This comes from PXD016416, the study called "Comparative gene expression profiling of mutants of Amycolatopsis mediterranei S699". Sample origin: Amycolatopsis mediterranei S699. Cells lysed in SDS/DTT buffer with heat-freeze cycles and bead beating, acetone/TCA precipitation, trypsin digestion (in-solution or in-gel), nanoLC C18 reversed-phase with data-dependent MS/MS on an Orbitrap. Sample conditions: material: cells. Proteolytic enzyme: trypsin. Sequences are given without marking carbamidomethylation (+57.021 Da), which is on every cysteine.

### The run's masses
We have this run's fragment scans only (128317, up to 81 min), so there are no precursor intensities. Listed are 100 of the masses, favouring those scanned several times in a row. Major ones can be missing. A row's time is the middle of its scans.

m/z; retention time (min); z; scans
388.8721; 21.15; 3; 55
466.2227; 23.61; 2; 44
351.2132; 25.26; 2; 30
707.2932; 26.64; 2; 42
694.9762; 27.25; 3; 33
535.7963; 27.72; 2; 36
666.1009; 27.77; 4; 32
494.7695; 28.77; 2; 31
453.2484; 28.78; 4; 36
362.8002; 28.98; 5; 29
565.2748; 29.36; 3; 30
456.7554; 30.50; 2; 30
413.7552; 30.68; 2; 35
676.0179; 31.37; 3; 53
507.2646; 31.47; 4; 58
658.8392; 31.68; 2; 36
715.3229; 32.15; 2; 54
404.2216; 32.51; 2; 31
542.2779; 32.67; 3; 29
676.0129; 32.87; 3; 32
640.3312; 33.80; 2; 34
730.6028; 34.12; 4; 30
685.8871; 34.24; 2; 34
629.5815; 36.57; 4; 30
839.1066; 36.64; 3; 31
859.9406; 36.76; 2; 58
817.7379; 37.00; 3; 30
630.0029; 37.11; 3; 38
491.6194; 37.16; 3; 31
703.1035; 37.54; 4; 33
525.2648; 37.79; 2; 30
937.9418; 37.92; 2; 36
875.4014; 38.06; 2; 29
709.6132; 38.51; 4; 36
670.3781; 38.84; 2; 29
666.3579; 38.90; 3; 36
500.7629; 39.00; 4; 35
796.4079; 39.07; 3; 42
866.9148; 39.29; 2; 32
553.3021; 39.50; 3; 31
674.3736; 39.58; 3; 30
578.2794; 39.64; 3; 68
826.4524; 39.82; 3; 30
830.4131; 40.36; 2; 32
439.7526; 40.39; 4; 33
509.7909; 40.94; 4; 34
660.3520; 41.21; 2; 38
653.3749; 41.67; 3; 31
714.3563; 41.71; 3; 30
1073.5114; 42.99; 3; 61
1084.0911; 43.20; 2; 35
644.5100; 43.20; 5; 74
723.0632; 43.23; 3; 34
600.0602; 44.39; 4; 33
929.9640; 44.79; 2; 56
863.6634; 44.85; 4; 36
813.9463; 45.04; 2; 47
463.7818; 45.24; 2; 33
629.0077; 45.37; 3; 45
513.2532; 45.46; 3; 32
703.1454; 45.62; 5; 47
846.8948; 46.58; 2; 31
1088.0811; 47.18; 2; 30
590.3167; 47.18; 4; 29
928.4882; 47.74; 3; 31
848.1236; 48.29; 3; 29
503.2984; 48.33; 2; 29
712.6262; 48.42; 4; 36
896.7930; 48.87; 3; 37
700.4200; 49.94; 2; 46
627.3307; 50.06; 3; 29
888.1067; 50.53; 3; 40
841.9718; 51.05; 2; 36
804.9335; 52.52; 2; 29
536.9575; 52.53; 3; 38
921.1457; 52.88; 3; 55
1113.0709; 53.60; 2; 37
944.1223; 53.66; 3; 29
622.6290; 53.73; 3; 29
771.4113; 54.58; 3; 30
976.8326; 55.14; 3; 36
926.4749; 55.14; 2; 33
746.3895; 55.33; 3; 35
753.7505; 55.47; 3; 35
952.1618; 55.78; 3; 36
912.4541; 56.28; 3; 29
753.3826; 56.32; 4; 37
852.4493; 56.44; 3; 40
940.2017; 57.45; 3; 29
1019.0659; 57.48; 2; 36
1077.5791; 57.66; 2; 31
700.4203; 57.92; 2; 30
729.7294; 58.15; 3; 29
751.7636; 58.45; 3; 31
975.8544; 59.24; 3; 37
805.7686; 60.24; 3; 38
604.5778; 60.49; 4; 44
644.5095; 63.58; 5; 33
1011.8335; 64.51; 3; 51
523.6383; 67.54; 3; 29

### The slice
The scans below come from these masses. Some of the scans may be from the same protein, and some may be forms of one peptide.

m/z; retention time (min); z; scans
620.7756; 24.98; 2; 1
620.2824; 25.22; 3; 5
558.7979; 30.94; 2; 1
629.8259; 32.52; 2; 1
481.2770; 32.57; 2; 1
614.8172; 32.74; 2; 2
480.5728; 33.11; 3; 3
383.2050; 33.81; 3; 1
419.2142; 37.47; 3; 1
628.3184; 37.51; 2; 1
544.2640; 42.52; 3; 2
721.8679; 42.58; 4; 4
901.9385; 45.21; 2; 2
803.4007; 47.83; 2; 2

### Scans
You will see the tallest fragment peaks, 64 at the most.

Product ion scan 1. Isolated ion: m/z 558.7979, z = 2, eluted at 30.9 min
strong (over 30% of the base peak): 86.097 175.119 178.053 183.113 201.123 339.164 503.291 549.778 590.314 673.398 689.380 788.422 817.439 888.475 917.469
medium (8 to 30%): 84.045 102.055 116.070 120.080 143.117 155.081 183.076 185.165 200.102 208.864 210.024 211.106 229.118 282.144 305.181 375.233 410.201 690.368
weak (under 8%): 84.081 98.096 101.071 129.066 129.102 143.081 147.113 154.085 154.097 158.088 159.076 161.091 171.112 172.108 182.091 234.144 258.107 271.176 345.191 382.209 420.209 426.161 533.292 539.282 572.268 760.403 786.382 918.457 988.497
Ions assigned:
- 201.123: a2+
- 590.314: y6+
- 888.475: y10+
- 86.097: imm L/I
- 689.380: y7+
- 339.164: b4-H2O+
- 817.439: y9+
- 282.144: b3-H2O+
- 229.118: b2+
- 84.045: imm E-H2O
- 305.181: y3+
- 410.201: b5-H2O+
- 211.106: b2-H2O+
- 102.055: a1+
- 143.117: internal VA-CO
- 234.144: y2+
- 101.071: internal AG-CO
- 533.292: y5+
- 420.209: y4+
- 147.113: y1+
- 171.112: internal VA
- 84.081: imm K-NH3
- 129.102: y1-H2O+
- 345.191: y7++
- 159.076: internal AS
- 129.066: internal AG
Plausible peptides:
1. EVAGAVGLDASK	0.99
From: ABC transporter permease (RAM_40835, A0A9R0UD61)
Probable second peptide in the scan: QAEDGIQSLR (2+), giving y1+ 175.119, b2+ 200.102, y3+ 375.233, y4+ 503.291, y6+ 673.398, y7+ 788.422, y8+ 917.469, y9+ 988.497

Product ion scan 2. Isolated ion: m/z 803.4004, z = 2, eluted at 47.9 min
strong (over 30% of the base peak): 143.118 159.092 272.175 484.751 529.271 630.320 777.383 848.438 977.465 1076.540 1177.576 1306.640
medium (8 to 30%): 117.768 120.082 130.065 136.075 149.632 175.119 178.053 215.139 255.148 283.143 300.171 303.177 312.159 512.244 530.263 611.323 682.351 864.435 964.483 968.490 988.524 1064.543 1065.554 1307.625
Ions assigned:
- 272.175: a2+
- 977.465: y8+
- 1306.640: y11+
- 777.383: y6+
- 1177.576: y10+
- 848.438: y7+
- 529.271: y4+
- 1076.540: y9+
- 630.320: y5+
- 159.092: imm W
- 300.171: b2+
- 175.119: y1+
- 611.323: b5-H2O+
- 530.263: b4+
- 512.244: b4-H2O+
- 303.177: y2+
- 120.082: imm F
Plausible peptides:
1. WLETVEAFTPEQR	0.99
From: Mycothiol-dependent maleylpyruvate isomerase metal-binding domain-containing protein (RAM_20120, A0A9R0U9C2)

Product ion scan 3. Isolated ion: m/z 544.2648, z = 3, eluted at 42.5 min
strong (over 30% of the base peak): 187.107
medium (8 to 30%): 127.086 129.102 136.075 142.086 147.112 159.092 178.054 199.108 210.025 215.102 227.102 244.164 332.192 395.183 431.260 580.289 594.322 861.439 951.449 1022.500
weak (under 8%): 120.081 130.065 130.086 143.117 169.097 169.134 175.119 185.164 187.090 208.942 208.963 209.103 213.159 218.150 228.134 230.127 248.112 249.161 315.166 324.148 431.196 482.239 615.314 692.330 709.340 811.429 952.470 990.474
Ions assigned:
- 187.107: a2+
- 129.102: y1-H2O+
- 215.102: b2+
- 136.075: imm Y
- 580.289: y10++
- 159.092: imm W
- 395.183: internal AWH
- 431.260: y4+
- 332.192: y3+
- 1022.500: y9+
- 147.112: y1+
- 594.322: y5+
- 209.103: internal HA
- 218.150: y2+
- 315.166: y3-NH3+
- 130.086: y1-NH3+
Plausible peptides:
1. DVAWHAGNWYVNAK	0.99
From: N-acetylmuramoyl-L-alanine amidase (RAM_03850, A0A9R0NRJ0)

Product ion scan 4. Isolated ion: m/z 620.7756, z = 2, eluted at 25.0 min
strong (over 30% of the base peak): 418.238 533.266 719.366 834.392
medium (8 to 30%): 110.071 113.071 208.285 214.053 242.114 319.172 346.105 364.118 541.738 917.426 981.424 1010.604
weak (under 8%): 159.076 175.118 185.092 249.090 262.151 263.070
Ions assigned:
- 834.392: y8+
- 418.238: y4+
- 719.366: y7+
- 533.266: y5+
- 319.172: y3+
- 242.114: b3-H2O+
- 981.424: y9+
- 917.426: y9-CH4SO+
- 364.118: internal TM[Oxidation]D
- 346.105: internal TM[Oxidation]D-H2O
- 541.738: y10++
- 263.070: internal M[Oxidation]D
- 175.118: y1+
- 159.076: b2+
- 262.151: y2+
- 249.090: internal TM[Oxidation]
Plausible peptides:
1. ASTM[Oxidation]DVSDVGSR	0.99
From: N-acetylmuramoyl-L-alanine amidase (RAM_03850, A0A9R0NRJ0)

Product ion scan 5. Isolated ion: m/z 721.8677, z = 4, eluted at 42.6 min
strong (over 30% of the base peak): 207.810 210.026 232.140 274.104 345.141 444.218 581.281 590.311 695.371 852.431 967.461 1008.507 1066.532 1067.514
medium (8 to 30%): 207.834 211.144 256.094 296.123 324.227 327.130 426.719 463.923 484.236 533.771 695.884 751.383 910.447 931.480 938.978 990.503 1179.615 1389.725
Ions assigned:
- 444.218: y4+
- 232.140: y2+
- 967.461: y9+
- 1066.532: y10+
- 695.371: y13++
- 852.431: y8+
- 345.141: b4+
- 1008.507: b10+
- 581.281: y5+
- 274.104: b3+
- 590.311: y11++
- 256.094: b3-H2O+
- 990.503: b10-H2O+
- 211.144: internal PL
- 1179.615: y11+
- 938.978: y18++
- 463.923: y13+++
- 327.130: b4-H2O+
- 533.771: y10++
- 426.719: y8++
- 751.383: y7+
- 484.236: y9++
- 324.227: internal PLL
Plausible peptides:
1. GSEAVVLHSQPSESSPLLVDTGLHPDGR	0.90
From: N-acetylmuramoyl-L-alanine amidase (RAM_03850, A0A9R0NRJ0)

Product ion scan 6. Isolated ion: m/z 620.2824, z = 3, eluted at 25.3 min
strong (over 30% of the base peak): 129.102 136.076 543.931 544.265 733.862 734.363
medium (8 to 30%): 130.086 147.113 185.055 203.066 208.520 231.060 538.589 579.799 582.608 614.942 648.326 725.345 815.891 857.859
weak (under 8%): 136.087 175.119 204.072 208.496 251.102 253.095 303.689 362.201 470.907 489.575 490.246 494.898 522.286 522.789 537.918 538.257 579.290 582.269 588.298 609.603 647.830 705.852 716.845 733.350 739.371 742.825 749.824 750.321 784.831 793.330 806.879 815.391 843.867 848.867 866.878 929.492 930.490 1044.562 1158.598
Ions assigned:
- 136.076: imm Y
- 129.102: y1-H2O+
- 147.113: y1+
- 130.086: y1-NH3+
- 231.060: b2+
- 203.066: a2+
- 647.830: y11++
- 588.298: y5+
- 362.201: y3+
- 930.490: y8+ 13C
- 733.350: y13++
- 929.492: y8+
- 204.072: a2+ 13C
- 579.290: y10++
Plausible peptides:
1. DDYGNHDLANRPESQK	0.99
From: N-acetylmuramoyl-L-alanine amidase (RAM_03850, A0A9R0NRJ0)

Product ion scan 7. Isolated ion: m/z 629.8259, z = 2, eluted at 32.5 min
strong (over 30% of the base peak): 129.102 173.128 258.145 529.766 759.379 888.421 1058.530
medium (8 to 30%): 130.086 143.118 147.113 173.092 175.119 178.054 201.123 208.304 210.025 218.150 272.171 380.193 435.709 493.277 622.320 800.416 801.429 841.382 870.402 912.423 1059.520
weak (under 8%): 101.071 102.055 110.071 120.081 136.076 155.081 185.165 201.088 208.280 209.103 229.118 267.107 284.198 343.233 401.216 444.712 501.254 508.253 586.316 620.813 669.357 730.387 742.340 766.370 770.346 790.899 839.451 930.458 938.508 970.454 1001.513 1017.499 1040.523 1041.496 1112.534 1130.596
Ions assigned:
- 173.128: a2+
- 1058.530: y10+
- 529.766: y10++
- 258.145: b3+
- 888.421: y8+
- 759.379: y7+
- 129.102: y1-H2O+
- 201.123: b2+
- 147.113: y1+
- 493.277: y5+
- 622.320: y6+
- 218.150: y2+
- 380.193: y7++
- 130.086: y1-NH3+
- 870.402: y8-H2O+
- 435.709: y8-H2O++
- 1112.534: b11+
- 110.071: imm H
- 742.340: y7-NH3+
- 444.712: y8++
- 501.254: y9++
- 1041.496: b10+
- 1001.513: y9+
- 620.813: prec-H2O++
- 284.198: internal IGI
- 102.055: imm E
- 586.316: y11++
- 120.081: imm F
- 1040.523: y10-H2O+
- 970.454: b9+
- 766.370: b7+
- 267.107: internal EH
Plausible peptides:
1. SIGIEHEGFAAK	0.99
From: N-acetylmuramoyl-L-alanine amidase (RAM_03850, A0A9R0NRJ0)

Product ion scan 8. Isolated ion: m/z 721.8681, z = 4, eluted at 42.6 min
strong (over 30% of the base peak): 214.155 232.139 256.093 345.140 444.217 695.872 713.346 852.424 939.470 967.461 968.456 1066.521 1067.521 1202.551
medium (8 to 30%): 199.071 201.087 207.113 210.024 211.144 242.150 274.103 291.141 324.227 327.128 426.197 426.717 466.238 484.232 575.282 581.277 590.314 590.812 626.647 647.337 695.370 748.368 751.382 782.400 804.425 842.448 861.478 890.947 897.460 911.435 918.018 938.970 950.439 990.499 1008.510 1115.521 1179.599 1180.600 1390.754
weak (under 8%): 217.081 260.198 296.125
The same precursor as scan 5 and at about the same time. Recurring here: scan 5's y8++, y9+, y9++, y10+, y11+, y11++, y13++ and y18++.
Ions assigned:
- 444.217: b5+
- 967.461: y9+
- 232.139: y2+
- 256.093: b3-H2O+
- 1067.521: b21++
- 345.140: b4+
- 852.424: y8+
- 695.872: y13++ 13C
- 1066.521: y10+
- 581.277: y5+
- 695.370: y13++
- 211.144: internal PL
- 590.812: y11++ 13C
- 748.368: b15++
- 1008.510: b10+
- 751.382: y7+
- 590.314: y11++
- 426.717: y8++
- 938.970: y18++
- 274.103: b3+
- 201.087: internal EA
- 1180.600: y11+ 13C
- 291.141: y5++
- 199.071: internal SE-H2O
- 990.499: b10-H2O+
- 1179.599: y11+
- 426.197: b5-H2O+
- 950.439: y9-NH3+
- 327.128: b4-H2O+
- 324.227: internal PLL
- 466.238: internal LHSQ
- 782.400: y15++
- 484.232: y9++
- 217.081: internal SE
Plausible peptides:
1. GSEAVVLHSQPSESSPLLVDTGLHPDGR	0.90
From: N-acetylmuramoyl-L-alanine amidase (RAM_03850, A0A9R0NRJ0)

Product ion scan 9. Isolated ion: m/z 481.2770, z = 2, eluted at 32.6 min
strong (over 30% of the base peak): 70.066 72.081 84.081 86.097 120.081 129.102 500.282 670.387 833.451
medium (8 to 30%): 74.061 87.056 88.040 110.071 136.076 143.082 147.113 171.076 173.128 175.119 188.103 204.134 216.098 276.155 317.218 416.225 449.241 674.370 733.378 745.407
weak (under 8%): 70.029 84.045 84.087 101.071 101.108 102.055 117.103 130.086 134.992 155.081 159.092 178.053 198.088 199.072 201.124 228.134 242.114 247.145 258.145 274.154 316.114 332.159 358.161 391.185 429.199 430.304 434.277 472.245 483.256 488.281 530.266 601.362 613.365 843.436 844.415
Ions assigned:
- 84.081: imm K-NH3
- 670.387: y6+
- 86.097: imm L/I
- 833.451: y7+
- 500.282: y4+
- 70.066: imm P
- 175.119: y1+
- 136.076: imm Y
- 88.040: imm D
- 483.256: y4-NH3+
- 101.108: a1+
- 613.365: y5+
- 274.154: b2-H2O+
- 332.159: b3-NH3+
Plausible peptides:
1. KYGIPLDR	0.99
From: N-acetylmuramoyl-L-alanine amidase (RAM_03850, A0A9R0NRJ0)
Probable second peptide in the scan: NTADEILGK (2+), giving y1+ 147.113, y2+ 204.134, b2+ 216.098, y3+ 317.218, y4+ 430.304, y6+ 674.370, y7+ 745.407

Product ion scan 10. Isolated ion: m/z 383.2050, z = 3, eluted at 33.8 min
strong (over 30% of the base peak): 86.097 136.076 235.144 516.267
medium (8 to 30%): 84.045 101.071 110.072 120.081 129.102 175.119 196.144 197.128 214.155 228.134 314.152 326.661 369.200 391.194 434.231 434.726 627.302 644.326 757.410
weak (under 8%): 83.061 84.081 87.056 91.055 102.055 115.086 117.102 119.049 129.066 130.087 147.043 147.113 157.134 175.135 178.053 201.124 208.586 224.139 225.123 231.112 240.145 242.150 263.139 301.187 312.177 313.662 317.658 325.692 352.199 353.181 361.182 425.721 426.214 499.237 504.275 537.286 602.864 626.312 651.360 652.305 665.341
Ions assigned:
- 136.076: imm Y
- 86.097: imm L/I
- 235.144: a2+
- 516.267: y4+
- 175.119: y1+
- 644.326: y5+
- 369.200: y3+
- 101.071: imm Q
- 84.045: imm Q-NH3
- 120.081: imm F
- 627.302: y5-NH3+
- 757.410: y6+
- 214.155: internal QI-CO
- 434.726: y7-NH3++
- 110.072: imm H
- 391.194: b3+
- 314.152: y5-NH3++
- 228.134: internal VQ
- 263.139: b2+
- 242.150: internal QI
- 312.177: y2+
- 499.237: y4-NH3+
Plausible peptides:
1. YVQIQFGHR	0.99
From: N-acetylmuramoyl-L-alanine amidase (RAM_03850, A0A9R0NRJ0)

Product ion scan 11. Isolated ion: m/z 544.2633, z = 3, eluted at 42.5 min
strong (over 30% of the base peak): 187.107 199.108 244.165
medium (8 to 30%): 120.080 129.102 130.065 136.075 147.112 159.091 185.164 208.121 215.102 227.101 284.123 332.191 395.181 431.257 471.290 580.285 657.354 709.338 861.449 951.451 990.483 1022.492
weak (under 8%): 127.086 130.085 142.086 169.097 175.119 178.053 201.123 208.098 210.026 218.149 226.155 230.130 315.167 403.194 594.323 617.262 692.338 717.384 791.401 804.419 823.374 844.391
Same precursor as scan 3 and at about the same time. The peaks in common include scan 3's b2+, y1+, y2+, y3+, y4+, y5+, y9+ and y10++.
Ions assigned:
- 187.107: a2+
- 580.285: y10++
- 129.102: y1-H2O+
- 215.102: b2+
- 159.091: imm W
- 395.181: internal AWH
- 136.075: imm Y
- 1022.492: y9+
- 431.257: y4+
- 951.451: y8+
- 332.191: y3+
- 147.112: y1+
- 594.323: y5+
- 218.149: y2+
- 315.167: y3-NH3+
- 201.123: y2-NH3+
- 130.085: y1-NH3+
Plausible peptides:
1. DVAWHAGNWYVNAK	0.99
From: N-acetylmuramoyl-L-alanine amidase (RAM_03850, A0A9R0NRJ0)

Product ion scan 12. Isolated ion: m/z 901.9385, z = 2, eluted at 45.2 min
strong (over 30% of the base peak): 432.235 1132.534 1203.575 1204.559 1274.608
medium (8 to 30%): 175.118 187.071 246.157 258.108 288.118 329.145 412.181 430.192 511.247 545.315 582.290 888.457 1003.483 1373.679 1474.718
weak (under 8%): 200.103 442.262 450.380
Ions assigned:
- 1274.608: y11+
- 1203.575: y10+
- 1132.534: y9+
- 432.235: y3+
- 888.457: y7+
- 1003.483: y8+
- 1474.718: y13+
- 1373.679: y12+
- 246.157: y2+
- 545.315: y4+
- 258.108: internal AGE
- 187.071: internal GE
- 511.247: b6-H2O+
- 175.118: y1+
- 288.118: internal GET
- 329.145: b4+
- 430.192: b5+
- 582.290: b7-H2O+
- 412.181: b5-H2O+
- 200.103: b3+
Plausible peptides:
1. AAGETVAAEDNQTIWAR	0.99
From: Mycothiol-dependent maleylpyruvate isomerase metal-binding domain-containing protein (RAM_20120, A0A9R0U9C2)

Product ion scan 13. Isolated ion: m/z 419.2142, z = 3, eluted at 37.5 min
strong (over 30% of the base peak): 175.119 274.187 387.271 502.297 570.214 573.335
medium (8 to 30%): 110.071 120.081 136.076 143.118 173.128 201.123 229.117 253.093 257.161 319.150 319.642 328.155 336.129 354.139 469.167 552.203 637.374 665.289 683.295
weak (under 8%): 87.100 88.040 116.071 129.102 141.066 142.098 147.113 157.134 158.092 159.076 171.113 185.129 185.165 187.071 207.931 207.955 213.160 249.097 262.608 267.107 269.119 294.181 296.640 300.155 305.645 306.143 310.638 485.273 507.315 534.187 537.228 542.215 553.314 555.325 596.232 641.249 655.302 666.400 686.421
Ions assigned:
- 502.297: y4+
- 573.335: y5+
- 387.271: y3+
- 570.214: b5+
- 274.187: y2+
- 175.119: y1+
- 552.203: b5-H2O+
- 469.167: b4+
- 201.123: internal DL-CO
- 110.071: imm H
- 683.295: b6+
- 354.139: b3+
- 253.093: internal HD
- 665.289: b6-H2O+
- 257.161: y2-NH3+
- 229.117: internal DL
- 336.129: b3-H2O+
- 300.155: internal LAD
- 187.071: internal AD
- 158.092: y1-NH3+
- 185.165: internal LV-CO
- 555.325: y5-H2O+
- 655.302: a6+
- 159.076: internal AD-CO
- 267.107: internal EH
- 213.160: internal LV
- 88.040: imm D
- 157.134: internal LA-CO
- 485.273: y4-NH3+
- 185.129: internal LA
- 249.097: internal EH-H2O
- 686.421: y6+
Plausible peptides:
1. SEHDTLADLVR	0.99
From: Mycothiol-dependent maleylpyruvate isomerase metal-binding domain-containing protein (RAM_20120, A0A9R0U9C2)

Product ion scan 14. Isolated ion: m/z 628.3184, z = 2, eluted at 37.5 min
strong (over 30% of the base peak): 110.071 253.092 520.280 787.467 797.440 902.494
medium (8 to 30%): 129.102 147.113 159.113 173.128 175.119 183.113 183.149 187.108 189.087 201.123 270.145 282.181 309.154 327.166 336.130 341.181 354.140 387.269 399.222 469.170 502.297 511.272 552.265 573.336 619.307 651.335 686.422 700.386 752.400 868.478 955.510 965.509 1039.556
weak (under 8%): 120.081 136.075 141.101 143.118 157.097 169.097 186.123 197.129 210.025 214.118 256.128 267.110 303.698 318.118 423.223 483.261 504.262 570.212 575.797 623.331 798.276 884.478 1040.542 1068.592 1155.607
The same neutral mass as scan 13, at another charge and at about the same time. Shared peaks include that scan's b3+, b4+, b5+, y1+, y3+, y4+, y5+ and y6+.
Ions assigned:
- 520.280: y9++
- 902.494: y8+
- 110.071: imm H
- 787.467: y7+
- 253.092: internal HD
- 175.119: y1+
- 387.269: y3+
- 573.336: y5+
- 354.140: b3+
- 336.130: b3-H2O+
- 686.422: y6+
- 1039.556: y9+
- 469.170: b4+
- 399.222: internal ADLV
- 511.272: y9-H2O++
- 619.307: prec-H2O++
- 502.297: y4+
- 189.087: a2+
- 884.478: y8-H2O+
- 570.212: b5+
- 575.797: y10-H2O++
- 267.110: internal EH
Plausible peptides:
1. SEHDTLADLVR	0.99
From: Mycothiol-dependent maleylpyruvate isomerase metal-binding domain-containing protein (RAM_20120, A0A9R0U9C2)

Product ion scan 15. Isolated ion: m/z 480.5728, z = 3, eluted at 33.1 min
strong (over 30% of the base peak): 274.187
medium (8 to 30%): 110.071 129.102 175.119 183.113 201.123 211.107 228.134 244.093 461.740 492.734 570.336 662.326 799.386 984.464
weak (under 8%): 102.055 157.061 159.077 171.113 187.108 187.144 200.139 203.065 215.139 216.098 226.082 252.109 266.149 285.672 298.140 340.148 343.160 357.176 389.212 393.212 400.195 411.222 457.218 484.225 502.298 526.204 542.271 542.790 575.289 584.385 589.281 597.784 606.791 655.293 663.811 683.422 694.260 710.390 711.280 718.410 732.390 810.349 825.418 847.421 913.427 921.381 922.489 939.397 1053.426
Ions assigned:
- 274.187: y2+
- 662.326: y5+
- 175.119: y1+
- 110.071: imm H
- 244.093: internal NE
- 228.134: b2+
- 799.386: y6+
- 984.464: y8+
- 492.734: y8++
- 211.107: b2-NH3+
- 575.289: y4+
- 400.195: y6++
- 913.427: y7+
- 542.271: y9++
- 343.160: internal NEV
- 226.082: internal NE-H2O
- 663.811: y11++
- 216.098: internal NE-CO
- 526.204: internal HSWD
- 655.293: y11-NH3++
- 389.212: y3+
- 200.139: a2+
- 484.225: y8-NH3++
- 340.148: b3-NH3+
- 102.055: imm E
- 457.218: y7++
- 171.113: internal VA
- 597.784: y10-H2O++
- 252.109: internal NH
- 357.176: b3+
- 606.791: y10++
Plausible peptides:
1. LNEVANHSWDVR	0.99
From: Mycothiol-dependent maleylpyruvate isomerase metal-binding domain-containing protein (RAM_20120, A0A9R0U9C2)

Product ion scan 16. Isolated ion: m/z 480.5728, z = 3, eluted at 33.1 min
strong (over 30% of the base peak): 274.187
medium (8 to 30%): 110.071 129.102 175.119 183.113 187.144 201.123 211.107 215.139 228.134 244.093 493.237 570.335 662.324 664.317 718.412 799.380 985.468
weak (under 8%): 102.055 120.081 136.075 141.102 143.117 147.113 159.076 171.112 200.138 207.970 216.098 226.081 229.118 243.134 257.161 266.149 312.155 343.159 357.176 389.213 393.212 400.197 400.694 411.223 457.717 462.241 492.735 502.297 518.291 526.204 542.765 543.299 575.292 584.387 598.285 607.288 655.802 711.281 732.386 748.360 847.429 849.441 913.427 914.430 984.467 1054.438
The same precursor as scan 15 and at about the same time. The peaks in common include scan 15's y3+, y4+, y5+, y6+, y6++, y7+, y8+ and y8++.
Ions assigned:
- 274.187: y2+
- 175.119: y1+
- 110.071: imm H
- 662.324: y5+
- 244.093: internal NE
- 228.134: b2+
- 211.107: b2-NH3+
- 201.123: internal EV-CO
- 799.380: y6+
- 575.292: y4+
- 984.467: y8+
- 226.081: internal NE-H2O
- 216.098: internal NE-CO
- 102.055: imm E
- 143.117: internal VA-CO
- 343.159: internal NEV
- 389.213: y3+
- 492.735: y8++
- 913.427: y7+
- 200.138: a2+
- 257.161: y2-NH3+
- 171.112: internal VA
- 229.118: internal EV
- 400.197: y6++
- 357.176: b3+
- 526.204: internal HSWD
Plausible peptides:
1. LNEVANHSWDVR	0.99
From: Mycothiol-dependent maleylpyruvate isomerase metal-binding domain-containing protein (RAM_20120, A0A9R0U9C2)

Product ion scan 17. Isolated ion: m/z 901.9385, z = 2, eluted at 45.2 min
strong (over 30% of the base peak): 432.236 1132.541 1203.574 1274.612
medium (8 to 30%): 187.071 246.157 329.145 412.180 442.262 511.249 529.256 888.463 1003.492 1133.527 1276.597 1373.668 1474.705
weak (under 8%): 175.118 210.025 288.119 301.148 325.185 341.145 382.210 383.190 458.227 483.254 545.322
The same precursor as scan 12 and at about the same time. Recurring here: scan 12's y4+, y7+, y8+, y9+, y10+, y11+, y12+ and y13+.
Ions assigned:
- 1274.612: y11+
- 1203.574: y10+
- 1132.541: y9+
- 432.236: y3+
- 1003.492: y8+
- 1373.668: y12+
- 888.463: y7+
- 511.249: b6-H2O+
- 1474.705: y13+
- 412.180: b5-H2O+
- 187.071: internal GE
- 529.256: b6+
- 329.145: b4+
- 246.157: y2+
- 288.119: internal GET
- 301.148: a4+
- 545.322: y4+
- 175.118: y1+
Plausible peptides:
1. AAGETVAAEDNQTIWAR	0.99
From: Mycothiol-dependent maleylpyruvate isomerase metal-binding domain-containing protein (RAM_20120, A0A9R0U9C2)

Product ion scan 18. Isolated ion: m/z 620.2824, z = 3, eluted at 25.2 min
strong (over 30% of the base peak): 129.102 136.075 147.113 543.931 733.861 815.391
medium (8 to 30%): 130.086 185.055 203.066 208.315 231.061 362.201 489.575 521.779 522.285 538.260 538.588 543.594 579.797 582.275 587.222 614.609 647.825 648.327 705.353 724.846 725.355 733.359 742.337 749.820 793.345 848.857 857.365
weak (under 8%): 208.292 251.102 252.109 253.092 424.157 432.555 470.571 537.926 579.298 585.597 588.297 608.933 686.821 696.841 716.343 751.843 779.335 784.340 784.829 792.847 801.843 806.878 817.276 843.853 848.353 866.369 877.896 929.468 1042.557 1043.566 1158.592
The same precursor as scan 6 and at about the same time. Recurring here: scan 6's b2+, y1+, y3+, y5+, y10++, y11++ and y13++.
Ions assigned:
- 136.075: imm Y
- 129.102: y1-H2O+
- 147.113: y1+
- 231.061: b2+
- 130.086: y1-NH3+
- 203.066: a2+
- 614.609: prec-NH3+++
- 733.359: y13++
- 647.825: y11++
- 543.594: y14+++
- 848.857: b15-NH3++ 13C
- 724.846: y13-NH3++
- 362.201: y3+
- 793.345: b14++ 13C
- 521.779: y9++
- 424.157: internal GNHD
- 579.298: y10++
- 848.353: b15-NH3++
- 588.297: y5+
- 792.847: b14++
- 929.468: y8+
- 784.340: b14-NH3++
- 817.276: b7+
- 1043.566: y9+ 13C
- 1042.557: y9+
Plausible peptides:
1. DDYGNHDLANRPESQK	0.99
From: N-acetylmuramoyl-L-alanine amidase (RAM_03850, A0A9R0NRJ0)

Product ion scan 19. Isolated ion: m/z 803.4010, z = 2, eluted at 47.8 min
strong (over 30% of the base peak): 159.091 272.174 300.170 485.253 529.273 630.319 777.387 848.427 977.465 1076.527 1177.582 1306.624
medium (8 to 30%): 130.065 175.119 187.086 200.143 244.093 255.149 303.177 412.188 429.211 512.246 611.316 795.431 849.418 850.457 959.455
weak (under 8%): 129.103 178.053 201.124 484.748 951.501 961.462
Same precursor as scan 2 and at about the same time. The peaks in common include that scan's y4+, y5+, y6+, y7+, y8+, y9+, y10+ and y11+.
Ions assigned:
- 977.465: y8+
- 272.174: a2+
- 848.427: y7+
- 1306.624: y11+
- 529.273: y4+
- 777.387: y6+
- 1177.582: y10+
- 159.091: imm W
- 1076.527: y9+
- 630.319: y5+
- 300.170: b2+
- 175.119: y1+
- 512.246: b4-H2O+
- 429.211: b3+
- 303.177: y2+
- 611.316: b5-H2O+
- 959.455: y8-H2O+
- 201.124: internal TV
Plausible peptides:
1. WLETVEAFTPEQR	0.99
From: Mycothiol-dependent maleylpyruvate isomerase metal-binding domain-containing protein (RAM_20120, A0A9R0U9C2)

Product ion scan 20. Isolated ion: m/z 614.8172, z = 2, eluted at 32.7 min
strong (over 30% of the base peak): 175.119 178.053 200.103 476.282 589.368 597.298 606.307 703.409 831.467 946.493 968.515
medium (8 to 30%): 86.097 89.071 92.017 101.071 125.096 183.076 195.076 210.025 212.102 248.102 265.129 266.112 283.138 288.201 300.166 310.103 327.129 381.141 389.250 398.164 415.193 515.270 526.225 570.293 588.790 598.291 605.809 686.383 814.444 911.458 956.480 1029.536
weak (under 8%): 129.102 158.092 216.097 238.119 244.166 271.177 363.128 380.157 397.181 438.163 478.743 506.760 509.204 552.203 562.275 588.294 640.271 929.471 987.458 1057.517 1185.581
Ions assigned: nothing assigned
Plausible peptides: no reliable match

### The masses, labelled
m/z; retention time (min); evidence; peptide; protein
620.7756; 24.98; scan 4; ASTM[Oxidation]DVSDVGSR; N-acetylmuramoyl-L-alanine amidase (A0A9R0NRJ0)
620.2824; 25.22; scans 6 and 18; DDYGNHDLANRPESQK; N-acetylmuramoyl-L-alanine amidase (A0A9R0NRJ0)
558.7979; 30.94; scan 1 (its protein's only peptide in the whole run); EVAGAVGLDASK; ABC transporter permease (A0A9R0UD61) (rests on one peptide)
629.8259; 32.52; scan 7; SIGIEHEGFAAK; N-acetylmuramoyl-L-alanine amidase (A0A9R0NRJ0)
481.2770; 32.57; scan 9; KYGIPLDR; N-acetylmuramoyl-L-alanine amidase (A0A9R0NRJ0)
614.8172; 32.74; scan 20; unlabelled; -
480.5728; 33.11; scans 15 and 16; LNEVANHSWDVR; Mycothiol-dependent maleylpyruvate isomerase metal-binding domain-containing protein (A0A9R0U9C2)
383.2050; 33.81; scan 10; YVQIQFGHR; N-acetylmuramoyl-L-alanine amidase (A0A9R0NRJ0)
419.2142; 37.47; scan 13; SEHDTLADLVR; Mycothiol-dependent maleylpyruvate isomerase metal-binding domain-containing protein (A0A9R0U9C2)
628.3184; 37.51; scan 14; SEHDTLADLVR; Mycothiol-dependent maleylpyruvate isomerase metal-binding domain-containing protein (A0A9R0U9C2)
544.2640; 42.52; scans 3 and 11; DVAWHAGNWYVNAK; N-acetylmuramoyl-L-alanine amidase (A0A9R0NRJ0)
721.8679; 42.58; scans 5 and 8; GSEAVVLHSQPSESSPLLVDTGLHPDGR; N-acetylmuramoyl-L-alanine amidase (A0A9R0NRJ0)
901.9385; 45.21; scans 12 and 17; AAGETVAAEDNQTIWAR; Mycothiol-dependent maleylpyruvate isomerase metal-binding domain-containing protein (A0A9R0U9C2)
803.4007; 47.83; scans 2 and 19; WLETVEAFTPEQR; Mycothiol-dependent maleylpyruvate isomerase metal-binding domain-containing protein (A0A9R0U9C2)

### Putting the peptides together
- Scans 2, 12, 13, 14, 15, 16, 17 and 19: 4 peptides of Mycothiol-dependent maleylpyruvate isomerase metal-binding domain-containing protein (RAM_20120, A0A9R0U9C2). These scans cover residues 14-24, 63-79, 99-111 and 135-146 of its 257 residues.
- Scans 3, 4, 5, 6, 7, 8, 9, 10, 11 and 18: 7 peptides of N-acetylmuramoyl-L-alanine amidase (RAM_03850, A0A9R0NRJ0). These scans cover residues 249-264, 311-336, 358-365, 444-483 and 602-610 of its 625 residues.